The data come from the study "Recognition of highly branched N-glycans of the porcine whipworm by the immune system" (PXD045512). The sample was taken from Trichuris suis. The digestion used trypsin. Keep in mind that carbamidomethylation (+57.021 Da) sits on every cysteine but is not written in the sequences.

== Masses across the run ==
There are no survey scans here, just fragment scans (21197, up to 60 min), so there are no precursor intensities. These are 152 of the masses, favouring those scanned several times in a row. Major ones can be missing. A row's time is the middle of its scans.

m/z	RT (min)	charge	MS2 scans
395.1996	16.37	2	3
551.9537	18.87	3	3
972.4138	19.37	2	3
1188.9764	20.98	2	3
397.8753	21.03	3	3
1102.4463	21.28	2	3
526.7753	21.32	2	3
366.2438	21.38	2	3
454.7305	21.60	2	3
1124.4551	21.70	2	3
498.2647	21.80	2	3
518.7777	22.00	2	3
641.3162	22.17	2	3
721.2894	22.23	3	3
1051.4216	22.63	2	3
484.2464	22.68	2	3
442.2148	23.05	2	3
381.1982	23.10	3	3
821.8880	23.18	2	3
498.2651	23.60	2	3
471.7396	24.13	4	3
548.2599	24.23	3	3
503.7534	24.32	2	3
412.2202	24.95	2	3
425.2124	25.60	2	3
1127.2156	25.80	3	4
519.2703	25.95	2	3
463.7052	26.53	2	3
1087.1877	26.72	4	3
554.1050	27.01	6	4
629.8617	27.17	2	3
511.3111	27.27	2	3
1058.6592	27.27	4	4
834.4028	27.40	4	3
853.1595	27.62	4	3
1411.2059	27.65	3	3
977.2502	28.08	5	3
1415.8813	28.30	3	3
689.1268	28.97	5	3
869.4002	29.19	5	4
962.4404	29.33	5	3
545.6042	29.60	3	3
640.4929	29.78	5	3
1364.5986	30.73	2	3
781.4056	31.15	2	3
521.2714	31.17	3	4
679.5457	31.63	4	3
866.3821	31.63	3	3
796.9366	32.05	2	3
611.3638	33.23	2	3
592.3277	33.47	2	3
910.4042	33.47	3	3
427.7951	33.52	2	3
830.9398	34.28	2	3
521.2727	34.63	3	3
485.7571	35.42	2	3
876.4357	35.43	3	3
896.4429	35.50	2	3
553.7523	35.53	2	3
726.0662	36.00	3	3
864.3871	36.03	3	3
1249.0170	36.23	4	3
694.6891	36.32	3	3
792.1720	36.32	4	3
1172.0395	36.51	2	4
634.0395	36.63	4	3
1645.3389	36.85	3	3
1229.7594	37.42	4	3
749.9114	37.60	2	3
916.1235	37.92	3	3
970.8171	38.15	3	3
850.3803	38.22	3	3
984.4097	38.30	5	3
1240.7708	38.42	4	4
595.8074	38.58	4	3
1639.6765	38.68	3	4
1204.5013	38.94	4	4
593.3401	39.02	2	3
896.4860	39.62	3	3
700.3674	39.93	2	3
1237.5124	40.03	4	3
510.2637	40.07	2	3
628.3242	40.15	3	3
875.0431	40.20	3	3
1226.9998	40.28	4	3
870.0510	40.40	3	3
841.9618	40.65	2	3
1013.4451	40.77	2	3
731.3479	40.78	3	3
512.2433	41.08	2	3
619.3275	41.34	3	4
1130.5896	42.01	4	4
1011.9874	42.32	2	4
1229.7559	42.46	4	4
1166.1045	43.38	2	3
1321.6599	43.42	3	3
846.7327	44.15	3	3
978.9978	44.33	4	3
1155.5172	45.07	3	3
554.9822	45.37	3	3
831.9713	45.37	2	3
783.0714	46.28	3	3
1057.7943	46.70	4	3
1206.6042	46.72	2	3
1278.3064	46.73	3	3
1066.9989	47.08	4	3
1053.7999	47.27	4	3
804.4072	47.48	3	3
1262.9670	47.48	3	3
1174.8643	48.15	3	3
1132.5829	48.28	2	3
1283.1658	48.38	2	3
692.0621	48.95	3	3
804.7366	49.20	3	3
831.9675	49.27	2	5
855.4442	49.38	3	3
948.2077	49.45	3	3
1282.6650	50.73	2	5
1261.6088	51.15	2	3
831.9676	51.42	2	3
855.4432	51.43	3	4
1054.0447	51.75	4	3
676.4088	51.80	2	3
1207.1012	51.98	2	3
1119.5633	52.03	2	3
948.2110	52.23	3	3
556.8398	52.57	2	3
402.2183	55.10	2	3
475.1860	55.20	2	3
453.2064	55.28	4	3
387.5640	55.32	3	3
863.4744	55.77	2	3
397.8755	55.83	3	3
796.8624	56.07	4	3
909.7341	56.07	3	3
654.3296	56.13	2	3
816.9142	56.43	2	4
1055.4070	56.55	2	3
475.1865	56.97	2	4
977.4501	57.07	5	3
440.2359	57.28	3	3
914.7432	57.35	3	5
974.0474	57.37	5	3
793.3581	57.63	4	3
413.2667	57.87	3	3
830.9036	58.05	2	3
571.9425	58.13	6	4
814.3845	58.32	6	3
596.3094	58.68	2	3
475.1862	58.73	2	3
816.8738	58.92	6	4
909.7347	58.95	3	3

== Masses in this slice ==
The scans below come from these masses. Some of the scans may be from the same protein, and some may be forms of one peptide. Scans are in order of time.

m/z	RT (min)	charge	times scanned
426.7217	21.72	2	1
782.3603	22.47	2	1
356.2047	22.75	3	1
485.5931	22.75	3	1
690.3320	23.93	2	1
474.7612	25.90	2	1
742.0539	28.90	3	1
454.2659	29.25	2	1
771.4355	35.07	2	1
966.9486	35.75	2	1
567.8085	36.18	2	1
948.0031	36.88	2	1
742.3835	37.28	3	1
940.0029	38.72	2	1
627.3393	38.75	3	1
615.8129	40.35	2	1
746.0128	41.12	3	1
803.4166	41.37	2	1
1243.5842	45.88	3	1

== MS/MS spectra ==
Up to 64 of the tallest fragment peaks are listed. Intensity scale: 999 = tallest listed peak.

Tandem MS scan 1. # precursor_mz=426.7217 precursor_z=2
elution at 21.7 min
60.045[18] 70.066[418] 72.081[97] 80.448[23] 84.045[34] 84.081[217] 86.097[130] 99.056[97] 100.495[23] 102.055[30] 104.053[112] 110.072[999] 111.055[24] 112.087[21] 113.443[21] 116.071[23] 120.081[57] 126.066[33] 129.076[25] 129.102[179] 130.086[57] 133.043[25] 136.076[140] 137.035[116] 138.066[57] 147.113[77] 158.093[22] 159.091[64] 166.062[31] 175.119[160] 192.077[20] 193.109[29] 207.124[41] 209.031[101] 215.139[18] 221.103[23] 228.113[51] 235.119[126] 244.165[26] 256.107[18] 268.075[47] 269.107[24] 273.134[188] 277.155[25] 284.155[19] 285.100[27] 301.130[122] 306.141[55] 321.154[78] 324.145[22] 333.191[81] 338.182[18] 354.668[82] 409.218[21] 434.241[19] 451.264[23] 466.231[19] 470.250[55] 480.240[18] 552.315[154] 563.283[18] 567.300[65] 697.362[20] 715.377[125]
Matched peaks: 147.11: y1 +K, 333.19: y2 +W, 715.38: y6, 235.12: b2 +HP, 129.10: y1-H2O, 130.09: y1-NH3, 697.36: y6-H2O, 207.12: a2, 70.07: immonium P, 72.08: immonium V, 84.08: immonium K-NH3, 110.07: immonium H, 159.09: immonium W
Top hit: HPVDAWK (prob. 40%)
Protein: Cullin family profile domain-containing protein (M513_03025, A0A085MGA1), if the peptide is right

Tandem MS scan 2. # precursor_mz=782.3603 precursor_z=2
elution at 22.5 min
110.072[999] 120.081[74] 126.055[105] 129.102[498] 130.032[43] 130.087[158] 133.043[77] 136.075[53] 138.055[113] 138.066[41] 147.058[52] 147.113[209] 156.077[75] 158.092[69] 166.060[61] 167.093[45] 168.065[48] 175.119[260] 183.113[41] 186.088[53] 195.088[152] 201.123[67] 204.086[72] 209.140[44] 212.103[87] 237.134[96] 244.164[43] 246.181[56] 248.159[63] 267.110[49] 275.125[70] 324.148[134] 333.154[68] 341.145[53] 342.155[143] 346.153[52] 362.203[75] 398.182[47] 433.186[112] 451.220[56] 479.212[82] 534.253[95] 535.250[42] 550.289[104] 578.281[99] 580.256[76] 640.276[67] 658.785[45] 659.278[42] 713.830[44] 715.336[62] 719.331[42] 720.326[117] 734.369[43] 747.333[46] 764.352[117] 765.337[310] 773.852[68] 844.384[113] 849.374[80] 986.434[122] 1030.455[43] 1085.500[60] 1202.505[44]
Matched peaks: 147.11: y1 +K, 248.16: y2 +T, 362.20: y3 +N, 534.25: y5 +GD, 720.33: y6 +W, 849.37: y7 +E, 986.43: y8 +H, 1085.50: y9 +V, 713.83: y12++ +GFH, 195.09: b2 +HG, 342.16: b3 +F, 479.21: b4 +H, 578.28: b5 +V, 715.34: b6 +H, 844.38: b7 +E, 1030.46: b8 +W, 1202.51: b10 +GD, 658.79: b11++ +N, 129.10: y1-H2O, 130.09: y1-NH3, 324.15: b3-H2O, 535.25: b9-H2O++, 167.09: a2, 451.22: a4, 550.29: a5, 773.85: parent-NH3++, 209.14: int. HV-CO, 237.13: int. HV, 267.11: int. HE, 110.07: immonium H, 120.08: immonium F
Top hit: HGFHVHEWGDNTK (prob. 99%)
Protein: Superoxide dismutase [Cu-Zn] (M513_05621, A0A085M8G9)

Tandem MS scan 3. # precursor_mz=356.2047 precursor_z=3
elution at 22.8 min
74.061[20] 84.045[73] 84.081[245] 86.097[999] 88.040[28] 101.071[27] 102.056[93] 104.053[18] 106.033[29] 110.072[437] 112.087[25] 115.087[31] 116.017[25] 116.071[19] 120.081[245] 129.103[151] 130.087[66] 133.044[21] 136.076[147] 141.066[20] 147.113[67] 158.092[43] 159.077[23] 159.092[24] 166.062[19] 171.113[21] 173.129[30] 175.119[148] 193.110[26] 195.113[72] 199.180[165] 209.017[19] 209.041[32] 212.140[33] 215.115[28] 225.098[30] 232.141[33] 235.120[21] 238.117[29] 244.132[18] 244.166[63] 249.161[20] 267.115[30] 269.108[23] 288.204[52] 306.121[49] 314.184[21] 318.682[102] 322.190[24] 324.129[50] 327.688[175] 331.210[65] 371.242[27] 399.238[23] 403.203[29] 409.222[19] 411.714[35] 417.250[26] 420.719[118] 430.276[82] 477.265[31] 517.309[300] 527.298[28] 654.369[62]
Matched peaks: 175.12: y1 +R, 232.14: y2 +G, 331.21: y3 +V, 430.28: y4 +V, 517.31: y5 +S, 654.37: y6 +H, 327.69: y6++, 420.72: y8++ +GE, 477.27: y9++ +I, 158.09: y1-NH3, 215.12: y2-NH3, 314.18: y3-NH3, 318.68: y6-H2O++, 411.71: y8-H2O++, 199.18: a2, 171.11: int. IG, 225.10: int. HS, 306.12: int. GEH-H2O, 324.13: int. GEH, 84.05: immonium E-H2O, 86.10: immonium L/I, 102.06: immonium E, 110.07: immonium H, 112.09: immonium R-NH3
Top hit: LIGEHSVVGR (prob. 99%)
Protein: Superoxide dismutase [Cu-Zn] (M513_05621, A0A085M8G9)

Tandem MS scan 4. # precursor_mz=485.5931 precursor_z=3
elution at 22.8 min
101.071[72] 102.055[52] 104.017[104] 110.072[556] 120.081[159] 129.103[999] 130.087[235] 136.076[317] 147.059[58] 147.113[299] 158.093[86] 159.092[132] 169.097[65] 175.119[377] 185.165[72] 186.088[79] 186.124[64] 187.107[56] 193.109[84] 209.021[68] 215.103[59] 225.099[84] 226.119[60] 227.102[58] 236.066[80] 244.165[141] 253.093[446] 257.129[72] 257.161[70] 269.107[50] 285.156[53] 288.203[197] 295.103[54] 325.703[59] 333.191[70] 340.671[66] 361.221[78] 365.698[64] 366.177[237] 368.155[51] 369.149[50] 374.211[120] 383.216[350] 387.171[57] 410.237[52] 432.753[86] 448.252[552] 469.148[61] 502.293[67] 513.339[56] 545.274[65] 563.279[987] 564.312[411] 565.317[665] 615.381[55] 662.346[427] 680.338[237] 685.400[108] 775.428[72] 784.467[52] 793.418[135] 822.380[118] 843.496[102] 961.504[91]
Matched peaks: 175.12: y1 +R, 361.22: y3 +SV, 448.25: y4 +S, 563.28: y5 +D, 662.35: y6 +V, 775.43: y7 +I, 961.50: y9 +GE, 253.09: b2 +DH, 366.18: b3 +L, 680.34: b6 +KGE, 340.67: b6++, 793.42: b7 +I, 158.09: y1-NH3, 257.16: y2-NH3, 545.27: y5-H2O, 225.10: a2, 169.10: int. SV-H2O, 186.12: int. KG, 187.11: int. SV, 215.10: int. VD, 102.06: immonium E, 110.07: immonium H
Top hit: DHLKGEIVDSSVR (prob. 99%)
Protein: fatty acid amide hydrolase (M513_08981, A0A085NKM7)

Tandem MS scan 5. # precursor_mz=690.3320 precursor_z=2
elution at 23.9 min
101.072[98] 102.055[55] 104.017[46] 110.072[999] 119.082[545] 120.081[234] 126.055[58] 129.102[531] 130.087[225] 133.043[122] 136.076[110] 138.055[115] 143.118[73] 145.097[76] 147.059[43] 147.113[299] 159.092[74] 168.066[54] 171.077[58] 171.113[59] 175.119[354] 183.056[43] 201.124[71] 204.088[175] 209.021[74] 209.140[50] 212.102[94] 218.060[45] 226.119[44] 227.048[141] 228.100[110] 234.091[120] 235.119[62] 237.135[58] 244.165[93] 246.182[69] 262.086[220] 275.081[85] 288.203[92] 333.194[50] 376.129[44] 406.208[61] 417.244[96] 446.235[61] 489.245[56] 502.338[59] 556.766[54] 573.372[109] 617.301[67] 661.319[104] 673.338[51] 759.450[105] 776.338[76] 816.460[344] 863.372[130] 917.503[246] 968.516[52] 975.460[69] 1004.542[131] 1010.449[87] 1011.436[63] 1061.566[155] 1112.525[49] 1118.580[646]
Matched peaks: 175.12: y1 +R, 288.20: y2 +I, 502.34: y4 +TL, 573.37: y5 +A, 816.46: y8 +GGE, 917.50: y9 +T, 1004.54: y10 +S, 1061.57: y11 +G, 1118.58: y12 +G, 262.09: b2 +TC, 376.13: b4 +GG, 234.09: a2, 275.08: int. CGG, 102.06: immonium E, 133.04: immonium C(cam)
Top hit: TCGGSTGGEATLIR (prob. 99%)
Protein: fatty acid amide hydrolase (M513_08981, A0A085NKM7)

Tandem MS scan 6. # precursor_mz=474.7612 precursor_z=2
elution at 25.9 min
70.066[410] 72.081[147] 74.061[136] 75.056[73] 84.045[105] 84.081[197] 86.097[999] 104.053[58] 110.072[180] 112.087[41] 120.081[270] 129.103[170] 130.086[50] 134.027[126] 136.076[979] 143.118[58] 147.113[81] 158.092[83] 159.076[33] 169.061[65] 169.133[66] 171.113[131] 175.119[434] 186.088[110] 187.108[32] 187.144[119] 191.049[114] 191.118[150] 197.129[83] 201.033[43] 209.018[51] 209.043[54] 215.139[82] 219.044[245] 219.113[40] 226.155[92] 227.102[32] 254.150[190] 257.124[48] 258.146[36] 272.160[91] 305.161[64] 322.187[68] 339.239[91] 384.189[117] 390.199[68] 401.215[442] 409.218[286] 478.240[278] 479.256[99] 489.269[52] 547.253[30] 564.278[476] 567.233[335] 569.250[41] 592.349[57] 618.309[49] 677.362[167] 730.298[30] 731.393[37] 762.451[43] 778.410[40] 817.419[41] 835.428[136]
Matched peaks: 175.12: y1 +R, 401.22: y3 +PE, 564.28: y4 +Y, 677.36: y5 +L, 778.41: y6 +T, 835.43: y7 +G, 171.11: b2 +LG, 272.16: b3 +T, 158.09: y1-NH3, 384.19: y3-NH3, 547.25: y4-NH3, 817.42: y7-H2O, 409.22: y7-H2O++, 254.15: b3-H2O, 143.12: a2, 159.08: int. GT, 187.14: int. TL-CO, 197.13: int. TL-H2O, 215.14: int. TL, 227.10: int. PE, 70.07: immonium P, 74.06: immonium T, 84.05: immonium E-H2O, 86.10: immonium L/I, 112.09: immonium R-NH3, 136.08: immonium Y
Top hit: LGTLYPER (prob. 99%)
Protein: SMB domain-containing protein (M513_00498, A0A085MNK9)

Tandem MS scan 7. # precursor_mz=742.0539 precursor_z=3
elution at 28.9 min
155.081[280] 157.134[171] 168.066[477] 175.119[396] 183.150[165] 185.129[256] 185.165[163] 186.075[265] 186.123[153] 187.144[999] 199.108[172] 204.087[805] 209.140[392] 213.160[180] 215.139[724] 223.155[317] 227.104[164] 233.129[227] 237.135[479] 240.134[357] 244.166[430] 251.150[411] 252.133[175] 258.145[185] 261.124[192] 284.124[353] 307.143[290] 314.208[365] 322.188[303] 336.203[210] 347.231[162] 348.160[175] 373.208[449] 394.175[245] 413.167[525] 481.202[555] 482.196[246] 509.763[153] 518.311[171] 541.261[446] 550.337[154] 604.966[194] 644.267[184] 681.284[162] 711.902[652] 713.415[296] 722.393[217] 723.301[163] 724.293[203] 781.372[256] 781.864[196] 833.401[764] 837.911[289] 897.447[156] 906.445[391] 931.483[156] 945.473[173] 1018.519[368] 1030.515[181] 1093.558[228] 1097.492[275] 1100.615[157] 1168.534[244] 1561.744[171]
Matched peaks: 347.23: y3 +SLK, 833.40: y8, 1018.52: y10 +GK, 509.76: y10++, 1561.74: y15, 781.37: y15++, 837.91: y16++ +L, 906.45: y17++ +H, 215.14: b2 +TI, 314.21: b3 +V, 550.34: b5 +VH, 1093.56: b10, 897.45: y17-H2O++, 1030.52: b20-H2O++, 187.14: a2, 322.19: int. HLA, 336.20: int. VVH
Top hit: TIVVHLAEDDLGKGGNEESLK (prob. 90%)
Protein: Superoxide dismutase [Cu-Zn] (M513_05621, A0A085M8G9)

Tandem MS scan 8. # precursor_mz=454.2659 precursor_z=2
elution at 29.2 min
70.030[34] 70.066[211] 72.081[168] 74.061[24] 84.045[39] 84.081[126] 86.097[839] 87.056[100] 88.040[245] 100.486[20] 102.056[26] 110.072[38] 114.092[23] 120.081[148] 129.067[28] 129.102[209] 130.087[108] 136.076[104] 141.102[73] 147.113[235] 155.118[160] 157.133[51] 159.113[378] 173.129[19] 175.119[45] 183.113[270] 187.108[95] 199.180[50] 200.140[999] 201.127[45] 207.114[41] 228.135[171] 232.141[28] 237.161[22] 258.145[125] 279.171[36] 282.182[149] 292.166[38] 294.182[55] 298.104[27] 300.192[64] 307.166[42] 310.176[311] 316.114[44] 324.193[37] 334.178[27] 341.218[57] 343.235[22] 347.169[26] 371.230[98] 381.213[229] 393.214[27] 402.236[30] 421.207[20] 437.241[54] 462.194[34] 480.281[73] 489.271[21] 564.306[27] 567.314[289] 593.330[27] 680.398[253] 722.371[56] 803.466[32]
Matched peaks: -
Top hit: none found

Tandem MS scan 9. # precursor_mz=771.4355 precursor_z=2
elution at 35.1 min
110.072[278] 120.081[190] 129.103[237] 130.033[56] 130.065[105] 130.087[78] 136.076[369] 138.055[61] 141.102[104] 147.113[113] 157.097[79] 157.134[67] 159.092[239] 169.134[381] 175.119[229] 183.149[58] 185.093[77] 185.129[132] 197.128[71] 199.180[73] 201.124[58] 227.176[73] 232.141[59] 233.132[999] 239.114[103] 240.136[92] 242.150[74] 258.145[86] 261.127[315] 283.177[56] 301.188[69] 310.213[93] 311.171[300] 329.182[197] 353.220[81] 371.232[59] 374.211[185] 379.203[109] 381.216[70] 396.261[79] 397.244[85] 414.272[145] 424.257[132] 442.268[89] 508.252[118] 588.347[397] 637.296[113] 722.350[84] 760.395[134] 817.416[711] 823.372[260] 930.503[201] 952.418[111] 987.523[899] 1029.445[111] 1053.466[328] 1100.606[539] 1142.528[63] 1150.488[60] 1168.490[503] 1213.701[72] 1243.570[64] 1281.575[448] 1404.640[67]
Matched peaks: 175.12: y1 +R, 588.35: y6, 760.40: y8 +GD, 817.42: y9 +G, 930.50: y10 +I, 987.52: y11 +G, 1100.61: y12 +L, 1213.70: y13 +I, 185.13: b2 +LA, 242.15: b3 +G, 329.18: b4 +S, 442.27: b5 +I, 311.17: b4-H2O, 424.26: b5-H2O, 157.13: a2, 301.19: a4, 414.27: a5, 240.14: int. GSI-H2O, 258.15: int. GSI, 371.23: int. GSIL
Top hit: LAGSILGIGGDVGGSIR (prob. 99%)
Protein: fatty acid amide hydrolase (M513_08981, A0A085NKM7)

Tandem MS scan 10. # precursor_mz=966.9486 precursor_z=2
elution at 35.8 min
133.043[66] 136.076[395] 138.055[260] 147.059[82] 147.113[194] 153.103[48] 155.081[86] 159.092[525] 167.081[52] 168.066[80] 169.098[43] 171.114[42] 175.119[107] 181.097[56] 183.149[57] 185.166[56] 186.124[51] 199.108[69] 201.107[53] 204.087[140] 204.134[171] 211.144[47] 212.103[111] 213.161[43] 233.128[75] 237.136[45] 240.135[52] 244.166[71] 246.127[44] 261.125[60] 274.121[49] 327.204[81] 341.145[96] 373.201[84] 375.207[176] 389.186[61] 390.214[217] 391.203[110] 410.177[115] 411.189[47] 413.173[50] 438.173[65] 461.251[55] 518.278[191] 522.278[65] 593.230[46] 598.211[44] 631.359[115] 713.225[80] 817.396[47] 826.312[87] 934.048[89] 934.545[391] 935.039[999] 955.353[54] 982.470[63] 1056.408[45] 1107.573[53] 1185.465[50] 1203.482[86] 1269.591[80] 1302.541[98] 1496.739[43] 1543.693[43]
Matched peaks: 147.11: y1 +K, 204.13: y2 +G, 390.21: y3 +W, 461.25: y4 +A, 518.28: y5 +G, 631.36: y6 +I, 1107.57: y10, 438.17: b4, 598.21: b5 +C, 713.23: b6 +D, 826.31: b7 +I, 955.35: b8 +E, 1056.41: b9 +T, 1203.48: b10 +F, 1302.54: b11 +V, 1543.69: b14 +IGA, 186.12: y2-H2O, 1185.47: b10-H2O, 593.23: b10-H2O++, 410.18: a4, 133.04: immonium C(cam), 159.09: immonium W
Top hit: GENHCDIETFVIGAWGK (prob. 99%)
Protein: SMB domain-containing protein (M513_00498, A0A085MNK9)

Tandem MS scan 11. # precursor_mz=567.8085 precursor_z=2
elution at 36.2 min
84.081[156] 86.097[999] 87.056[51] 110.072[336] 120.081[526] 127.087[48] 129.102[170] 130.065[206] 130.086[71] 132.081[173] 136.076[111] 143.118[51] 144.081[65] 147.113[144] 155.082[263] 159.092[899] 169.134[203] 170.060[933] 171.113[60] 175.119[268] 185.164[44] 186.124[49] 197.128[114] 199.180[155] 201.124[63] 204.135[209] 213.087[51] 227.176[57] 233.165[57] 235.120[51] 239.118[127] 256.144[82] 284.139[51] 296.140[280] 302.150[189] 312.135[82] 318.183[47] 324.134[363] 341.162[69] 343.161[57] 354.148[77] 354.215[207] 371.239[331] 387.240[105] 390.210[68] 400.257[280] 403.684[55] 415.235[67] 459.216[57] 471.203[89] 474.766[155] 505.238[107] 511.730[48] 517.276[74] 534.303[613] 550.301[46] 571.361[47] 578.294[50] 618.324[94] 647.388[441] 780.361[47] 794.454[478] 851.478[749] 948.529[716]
Matched peaks: 175.12: y1 +R, 371.24: y3 +PV, 534.30: y4 +Y, 647.39: y5 +I, 794.45: y6 +F, 851.48: y7 +G, 948.53: y8 +P, 474.77: y8++, 284.14: b2 +WP, 341.16: b3 +G, 354.22: y3-NH3, 517.28: y4-NH3, 256.14: a2, 127.09: int. PG-CO, 155.08: int. PG, 169.13: int. PV-CO, 197.13: int. PV, 302.15: int. PGF, 318.18: int. GFI, 415.24: int. PGFI, 578.29: int. PGFIY, 86.10: immonium L/I, 120.08: immonium F, 136.08: immonium Y, 159.09: immonium W
Top hit: WPGFIYPVR (prob. 99%)
Protein: SMB domain-containing protein (M513_00498, A0A085MNK9)

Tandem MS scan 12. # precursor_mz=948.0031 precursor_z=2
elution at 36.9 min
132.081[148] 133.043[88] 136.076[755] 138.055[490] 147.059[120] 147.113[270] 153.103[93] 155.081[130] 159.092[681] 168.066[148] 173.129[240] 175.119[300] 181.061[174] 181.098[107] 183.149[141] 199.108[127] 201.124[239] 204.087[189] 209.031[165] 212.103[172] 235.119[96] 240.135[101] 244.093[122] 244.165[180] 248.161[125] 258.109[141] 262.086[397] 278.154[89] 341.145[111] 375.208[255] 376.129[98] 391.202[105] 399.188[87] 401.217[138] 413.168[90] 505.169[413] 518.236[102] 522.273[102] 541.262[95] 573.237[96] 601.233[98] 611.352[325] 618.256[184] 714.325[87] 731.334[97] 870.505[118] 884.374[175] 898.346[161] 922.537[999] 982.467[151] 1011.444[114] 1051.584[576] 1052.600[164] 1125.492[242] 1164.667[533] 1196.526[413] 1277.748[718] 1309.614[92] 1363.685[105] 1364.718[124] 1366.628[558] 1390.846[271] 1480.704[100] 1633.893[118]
Matched peaks: 175.12: y1 +R, 401.22: y3 +PE, 611.35: y5 +PL, 922.54: y8 +PTL, 1051.58: y9 +E, 1164.67: y10 +I, 1277.75: y11 +L, 1390.85: y12 +I, 262.09: b2 +NM[Oxidation], 376.13: b3 +N, 505.17: b4 +E, 618.26: b5 +I, 731.33: b6 +L, 601.23: b5-NH3, 1363.69: b12-H2O
Top hit: NM[Oxidation]NEILIEPTLPLPER (prob. 99%)
Protein: SMB domain-containing protein (M513_00498, A0A085MNK9)

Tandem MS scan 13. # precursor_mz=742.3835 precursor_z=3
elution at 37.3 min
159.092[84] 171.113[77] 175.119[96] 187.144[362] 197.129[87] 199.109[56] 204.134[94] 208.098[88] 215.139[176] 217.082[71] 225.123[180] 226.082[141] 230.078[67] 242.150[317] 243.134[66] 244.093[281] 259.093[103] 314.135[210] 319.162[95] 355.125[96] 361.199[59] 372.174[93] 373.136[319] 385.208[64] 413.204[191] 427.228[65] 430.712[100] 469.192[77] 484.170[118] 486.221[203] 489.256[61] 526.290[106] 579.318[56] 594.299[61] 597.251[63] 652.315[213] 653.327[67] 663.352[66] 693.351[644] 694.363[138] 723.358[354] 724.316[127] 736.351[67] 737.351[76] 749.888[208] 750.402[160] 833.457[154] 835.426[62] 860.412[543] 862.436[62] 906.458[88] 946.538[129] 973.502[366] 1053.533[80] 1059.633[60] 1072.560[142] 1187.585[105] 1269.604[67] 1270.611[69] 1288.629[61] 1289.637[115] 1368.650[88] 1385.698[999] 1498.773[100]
Matched peaks: 175.12: y1 +R, 361.20: y2 +W, 489.26: y3 +Q, 652.32: y4 +Y, 723.36: y5 +A, 860.41: y6 +H, 430.71: y6++, 973.50: y7 +L, 1072.56: y8 +V, 1187.59: y9 +D, 594.30: y9++, 1288.63: y10 +T, 1385.70: y11 +P, 693.35: y11++, 1498.77: y12 +L, 749.89: y12++, 242.15: b2 +LQ, 1270.61: y10-H2O, 1368.65: y11-NH3, 862.44: y14-NH3++, 225.12: b2-NH3, 597.25: b5-NH3, 171.11: int. PT-CO, 199.11: int. PT, 217.08: int. TD, 226.08: int. NE-H2O, 243.13: int. EL, 244.09: int. NE, 259.09: int. EE, 314.14: int. PTD, 355.13: int. NEE-H2O, 372.17: int. EEL, 373.14: int. NEE, 413.20: int. PTDV, 486.22: int. NEEL, 526.29: int. PTDVL, 159.09: immonium W
Top hit: LQNEELLPTDVLHAYQWR (prob. 99%)
Protein: fatty acid amide hydrolase (M513_08981, A0A085NKM7)
Apparently also in the isolation window: TLSEFAQQFLDGK, 2+, precursor 742.38. Ions: 204.13: y2, 215.14: b2, 319.16: y3, 835.43: y7, 1053.53: y9, 1269.60: y11

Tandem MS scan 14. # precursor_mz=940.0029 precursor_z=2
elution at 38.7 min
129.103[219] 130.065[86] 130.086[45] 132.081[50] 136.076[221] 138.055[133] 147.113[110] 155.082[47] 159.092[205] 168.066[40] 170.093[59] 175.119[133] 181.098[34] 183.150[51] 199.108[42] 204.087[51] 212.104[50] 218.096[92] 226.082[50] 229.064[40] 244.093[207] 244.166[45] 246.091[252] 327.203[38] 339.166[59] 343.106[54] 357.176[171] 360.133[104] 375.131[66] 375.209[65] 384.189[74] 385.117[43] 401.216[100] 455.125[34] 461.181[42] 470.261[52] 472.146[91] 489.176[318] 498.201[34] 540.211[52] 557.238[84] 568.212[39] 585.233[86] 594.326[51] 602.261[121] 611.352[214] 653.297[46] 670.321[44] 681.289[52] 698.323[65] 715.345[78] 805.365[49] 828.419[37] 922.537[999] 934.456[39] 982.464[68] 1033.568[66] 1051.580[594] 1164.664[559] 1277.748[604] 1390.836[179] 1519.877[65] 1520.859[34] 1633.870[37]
Relative to scan 12, this peptide measures about 16.00 Da lighter. The peaks in common include scan 12's y1, y3, y5, y8, y9, y10, y11 and y12. Shifted by that mass: scan 12's b2 to 246.09, b3 to 360.13, b4 to 489.18, b5 to 602.26, b6 to 715.35.
Matched peaks: 175.12: y1 +R, 401.22: y3 +PE, 611.35: y5 +PL, 922.54: y8 +PTL, 1051.58: y9 +E, 1164.66: y10 +I, 1277.75: y11 +L, 1390.84: y12 +I, 1519.88: y13 +E, 246.09: b2 +NM, 360.13: b3 +N, 489.18: b4 +E, 602.26: b5 +I, 715.35: b6 +L, 384.19: y3-NH3, 594.33: y5-NH3, 1033.57: y9-H2O, 229.06: b2-NH3, 343.11: b3-NH3, 472.15: b4-NH3, 585.23: b5-NH3, 698.32: b6-NH3, 218.10: a2, 461.18: a4, 181.10: int. PT-H2O, 199.11: int. PT, 226.08: int. NE-H2O, 244.09: int. NE, 339.17: int. NEI-H2O, 357.18: int. NEI, 375.13: int. MNE, 470.26: int. NEIL
Top hit: NMNEILIEPTLPLPER (prob. 99%)
Protein: SMB domain-containing protein (M513_00498, A0A085MNK9)

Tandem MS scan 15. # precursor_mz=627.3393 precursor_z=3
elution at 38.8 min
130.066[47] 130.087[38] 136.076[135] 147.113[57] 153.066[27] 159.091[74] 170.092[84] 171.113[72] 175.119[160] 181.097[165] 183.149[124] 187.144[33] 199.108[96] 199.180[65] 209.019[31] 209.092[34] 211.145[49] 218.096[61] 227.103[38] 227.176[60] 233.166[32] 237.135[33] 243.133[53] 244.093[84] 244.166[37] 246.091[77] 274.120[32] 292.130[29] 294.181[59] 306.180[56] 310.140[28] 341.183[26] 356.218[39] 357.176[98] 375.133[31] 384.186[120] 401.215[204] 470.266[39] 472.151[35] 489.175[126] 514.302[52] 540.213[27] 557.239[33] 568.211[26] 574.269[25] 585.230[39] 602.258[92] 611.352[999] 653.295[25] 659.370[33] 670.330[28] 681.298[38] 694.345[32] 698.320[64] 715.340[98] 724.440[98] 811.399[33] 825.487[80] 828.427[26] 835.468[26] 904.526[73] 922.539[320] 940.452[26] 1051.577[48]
Matched peaks: 175.12: y1 +R, 401.22: y3 +PE, 514.30: y4 +L, 611.35: y5 +P, 306.18: y5++, 724.44: y6 +L, 825.49: y7 +T, 922.54: y8 +P, 1051.58: y9 +E, 246.09: b2 +NM, 489.18: b4 +NE, 602.26: b5 +I, 715.34: b6 +L, 828.43: b7 +I, 384.19: y3-NH3, 904.53: y8-H2O, 472.15: b4-NH3, 585.23: b5-NH3, 698.32: b6-NH3, 811.40: b7-NH3, 940.45: b8-NH3, 218.10: a2, 574.27: a5, 171.11: int. PT-CO, 181.10: int. PT-H2O, 183.15: int. LP-CO, 199.11: int. PT, 199.18: int. IL-CO, 209.09: int. EP-H2O, 211.15: int. LP, 227.10: int. EP, 227.18: int. IL, 243.13: int. EI, 244.09: int. NE, 356.22: int. EIL, 357.18: int. NEI, 375.13: int. MNE
Top hit: NMNEILIEPTLPLPER via the M+1 peak (prob. 99%)
Protein: SMB domain-containing protein (M513_00498, A0A085MNK9)

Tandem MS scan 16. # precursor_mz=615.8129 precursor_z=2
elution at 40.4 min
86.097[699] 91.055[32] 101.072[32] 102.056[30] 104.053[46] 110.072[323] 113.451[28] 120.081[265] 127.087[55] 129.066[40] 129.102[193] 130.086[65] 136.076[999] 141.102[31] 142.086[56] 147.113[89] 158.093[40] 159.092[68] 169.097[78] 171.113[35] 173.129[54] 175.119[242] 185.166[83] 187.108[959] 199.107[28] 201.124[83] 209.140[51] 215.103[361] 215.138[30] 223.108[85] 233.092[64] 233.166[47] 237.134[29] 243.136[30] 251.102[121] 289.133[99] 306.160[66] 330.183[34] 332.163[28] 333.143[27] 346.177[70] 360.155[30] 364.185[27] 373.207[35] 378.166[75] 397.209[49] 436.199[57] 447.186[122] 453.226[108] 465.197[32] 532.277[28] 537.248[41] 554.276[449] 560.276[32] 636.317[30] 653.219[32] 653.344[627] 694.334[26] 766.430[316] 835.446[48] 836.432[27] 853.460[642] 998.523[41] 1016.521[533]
Matched peaks: 175.12: y1 +R, 306.16: y2 +M, 453.23: y3 +F, 554.28: y4 +T, 653.34: y5 +V, 766.43: y6 +L, 853.46: y7 +S, 1016.52: y8 +Y, 215.10: b2 +DV, 378.17: b3 +Y, 465.20: b4 +S, 158.09: y1-NH3, 289.13: y2-NH3, 436.20: y3-NH3, 537.25: y4-NH3, 636.32: y5-NH3, 835.45: y7-H2O, 836.43: y7-NH3, 360.16: b3-H2O, 447.19: b4-H2O, 560.28: b5-H2O, 187.11: a2, 173.13: int. SL-CO, 201.12: int. SL, 223.11: int. YS-CO, 233.09: int. YS-H2O, 251.10: int. YS, 346.18: int. YSL-H2O, 364.19: int. YSL, 86.10: immonium L/I, 104.05: immonium M, 120.08: immonium F, 136.08: immonium Y
Top hit: DVYSLVTFMR (prob. 99%)
Protein: fatty acid amide hydrolase (M513_08981, A0A085NKM7)

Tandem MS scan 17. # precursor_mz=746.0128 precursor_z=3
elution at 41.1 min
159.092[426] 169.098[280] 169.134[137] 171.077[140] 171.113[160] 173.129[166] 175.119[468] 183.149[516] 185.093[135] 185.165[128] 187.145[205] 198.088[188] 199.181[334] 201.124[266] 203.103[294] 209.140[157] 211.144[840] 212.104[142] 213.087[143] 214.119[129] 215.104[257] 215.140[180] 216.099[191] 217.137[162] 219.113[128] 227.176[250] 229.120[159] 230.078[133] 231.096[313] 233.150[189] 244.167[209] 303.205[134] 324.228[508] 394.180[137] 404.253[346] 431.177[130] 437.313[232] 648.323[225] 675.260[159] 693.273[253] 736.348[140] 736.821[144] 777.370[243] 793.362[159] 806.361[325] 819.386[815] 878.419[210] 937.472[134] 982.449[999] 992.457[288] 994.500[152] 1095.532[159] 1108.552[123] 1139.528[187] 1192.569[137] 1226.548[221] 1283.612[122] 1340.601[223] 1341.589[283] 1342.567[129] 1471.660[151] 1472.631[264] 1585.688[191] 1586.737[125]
Matched peaks: 303.21: y3 +GVK, 404.25: y4 +T, 648.32: y6 +DE, 819.39: y8 +GN, 982.45: y9 +Y, 1095.53: y10 +I, 1283.61: y12 +TS, 231.10: b2 +TE, 431.18: b4 +EA, 693.27: b6 +FD, 806.36: b7 +I, 213.09: b2-H2O, 675.26: b6-H2O, 203.10: a2
Top hit: TEEAFDIFTSIYGNDETGVK (prob. 99%)
Protein: Structural maintenance of chromosomes protein 5 (M513_03583, A0A085NPD7)

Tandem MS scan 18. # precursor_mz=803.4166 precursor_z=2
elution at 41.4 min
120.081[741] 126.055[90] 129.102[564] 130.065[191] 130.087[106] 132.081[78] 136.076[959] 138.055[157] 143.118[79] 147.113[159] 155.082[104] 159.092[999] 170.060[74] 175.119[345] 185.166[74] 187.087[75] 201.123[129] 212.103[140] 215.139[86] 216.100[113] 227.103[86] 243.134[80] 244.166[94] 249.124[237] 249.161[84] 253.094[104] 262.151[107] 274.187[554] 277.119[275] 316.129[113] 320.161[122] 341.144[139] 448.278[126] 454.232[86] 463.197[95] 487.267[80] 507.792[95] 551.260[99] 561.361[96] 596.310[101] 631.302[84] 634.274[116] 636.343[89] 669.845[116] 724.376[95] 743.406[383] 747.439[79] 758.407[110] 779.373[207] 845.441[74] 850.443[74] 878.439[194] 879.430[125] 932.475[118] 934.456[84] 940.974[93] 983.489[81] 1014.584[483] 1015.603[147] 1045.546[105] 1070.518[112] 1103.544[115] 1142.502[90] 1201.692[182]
Matched peaks: 147.11: y1 +K, 448.28: y4 +SLT, 561.36: y5 +L, 1014.58: y9, 507.79: y9++, 277.12: b2 +FE, 463.20: b3 +W, 129.10: y1-H2O, 130.09: y1-NH3, 249.12: a2, 341.14: int. PDQ, 454.23: int. PDQL, 120.08: immonium F, 159.09: immonium W
Top hit: FEWEPDQLLSLTK (prob. 80%)
Protein: Uncharacterized protein (M513_02841, A0A085NEQ5), if the peptide is right

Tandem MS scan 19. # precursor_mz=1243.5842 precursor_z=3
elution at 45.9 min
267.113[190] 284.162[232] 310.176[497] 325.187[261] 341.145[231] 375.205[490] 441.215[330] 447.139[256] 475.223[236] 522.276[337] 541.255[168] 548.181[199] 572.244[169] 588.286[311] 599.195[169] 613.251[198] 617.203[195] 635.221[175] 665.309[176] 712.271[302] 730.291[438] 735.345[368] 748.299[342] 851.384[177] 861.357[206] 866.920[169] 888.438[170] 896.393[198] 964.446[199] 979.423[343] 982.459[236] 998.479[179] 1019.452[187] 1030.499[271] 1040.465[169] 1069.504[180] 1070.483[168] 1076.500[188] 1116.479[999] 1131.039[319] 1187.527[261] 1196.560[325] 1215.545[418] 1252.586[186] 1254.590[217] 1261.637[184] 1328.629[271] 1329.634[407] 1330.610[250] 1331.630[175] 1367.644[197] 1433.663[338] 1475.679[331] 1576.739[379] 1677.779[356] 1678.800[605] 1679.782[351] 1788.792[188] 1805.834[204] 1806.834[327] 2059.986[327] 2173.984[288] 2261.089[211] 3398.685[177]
Matched peaks: 310.18: y2 +YK, 441.22: y3 +M, 588.29: y4 +F, 735.35: y5 +F, 979.42: y7 +ED, 1116.48: y8 +H, 1215.55: y9 +V, 1328.63: y10 +L, 1475.68: y11 +F, 1576.74: y12 +T, 1677.78: y13 +T, 1806.83: y14 +Q[Deamidated], 2059.99: y17 +GPV, 1030.50: y17++, 2173.98: y18 +N, 2261.09: y19 +S, 1131.04: y19++, 1196.56: y20++ +M, 1433.66: y24++, 748.30: b7, 1187.53: y20-H2O++, 284.16: b3-H2O, 730.29: b7-H2O, 447.14: int. SEDD, 475.22: int. IMTE, 1329.63: y10 13C
Top hit: ISTSEDDIMTEIMSNGPVQ[Deamidated]TTFLVHEDFFMYK via the M+2 peak (prob. 60%); alternatively ISTSEDDIMTEIMSNGPVQTTFLVHEDFFMYK via the M+3 peak (prob. 15%); alternatively ISTSEDDIMTEIMSN[Deamidated]GPVQTTFLVHEDFFMYK via the M+2 peak (prob. 15%)
Protein: SMB domain-containing protein (M513_00498, A0A085MNK9)

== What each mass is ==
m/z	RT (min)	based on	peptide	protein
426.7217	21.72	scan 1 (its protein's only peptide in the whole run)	HPVDAWK (only a guess)	Cullin family profile domain-containing protein (A0A085MGA1), if the peptide is right (rests on one peptide)
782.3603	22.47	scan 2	HGFHVHEWGDNTK	Superoxide dismutase [Cu-Zn] (A0A085M8G9)
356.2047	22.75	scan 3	LIGEHSVVGR	Superoxide dismutase [Cu-Zn] (A0A085M8G9)
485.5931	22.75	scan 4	DHLKGEIVDSSVR	fatty acid amide hydrolase (A0A085NKM7)
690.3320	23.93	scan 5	TCGGSTGGEATLIR	fatty acid amide hydrolase (A0A085NKM7)
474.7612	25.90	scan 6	LGTLYPER	SMB domain-containing protein (A0A085MNK9)
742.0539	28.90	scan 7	TIVVHLAEDDLGKGGNEESLK	Superoxide dismutase [Cu-Zn] (A0A085M8G9)
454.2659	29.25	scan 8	unknown	-
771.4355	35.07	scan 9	LAGSILGIGGDVGGSIR	fatty acid amide hydrolase (A0A085NKM7)
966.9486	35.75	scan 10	GENHCDIETFVIGAWGK	SMB domain-containing protein (A0A085MNK9)
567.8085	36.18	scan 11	WPGFIYPVR	SMB domain-containing protein (A0A085MNK9)
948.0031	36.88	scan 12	NM[Oxidation]NEILIEPTLPLPER	SMB domain-containing protein (A0A085MNK9)
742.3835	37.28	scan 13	LQNEELLPTDVLHAYQWR	fatty acid amide hydrolase (A0A085NKM7)
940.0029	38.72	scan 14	NMNEILIEPTLPLPER	SMB domain-containing protein (A0A085MNK9)
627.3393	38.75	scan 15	NMNEILIEPTLPLPER via the M+1 peak	SMB domain-containing protein (A0A085MNK9)
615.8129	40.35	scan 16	DVYSLVTFMR	fatty acid amide hydrolase (A0A085NKM7)
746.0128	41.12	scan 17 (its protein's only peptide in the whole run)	TEEAFDIFTSIYGNDETGVK	Structural maintenance of chromosomes protein 5 (A0A085NPD7) (rests on one peptide)
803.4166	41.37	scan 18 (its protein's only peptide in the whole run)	FEWEPDQLLSLTK (uncertain)	Uncharacterized protein (A0A085NEQ5), if the peptide is right (rests on one peptide)
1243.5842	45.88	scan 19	ISTSEDDIMTEIMSNGPVQ[Deamidated]TTFLVHEDFFMYK via the M+2 peak (uncertain)	SMB domain-containing protein (A0A085MNK9)

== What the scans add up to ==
- Scans 2, 3 and 7: 3 peptides of Superoxide dismutase [Cu-Zn] (M513_05621, A0A085M8G9). These scans cover residues 66-78 and 129-159 of its 179 residues.
- Scans 4, 5, 9, 13 and 16: 5 peptides of fatty acid amide hydrolase (M513_08981, A0A085NKM7). These scans cover residues 83-100, 220-250, 293-302 and 396-408 of its 591 residues.
- Scans 6, 10, 11, 12, 14, 15 and 19: 5 peptides of SMB domain-containing protein (M513_00498, A0A085MNK9). These scans cover residues 196-203, 207-222, 229-237, 353-384 and 448-464 of its 489 residues.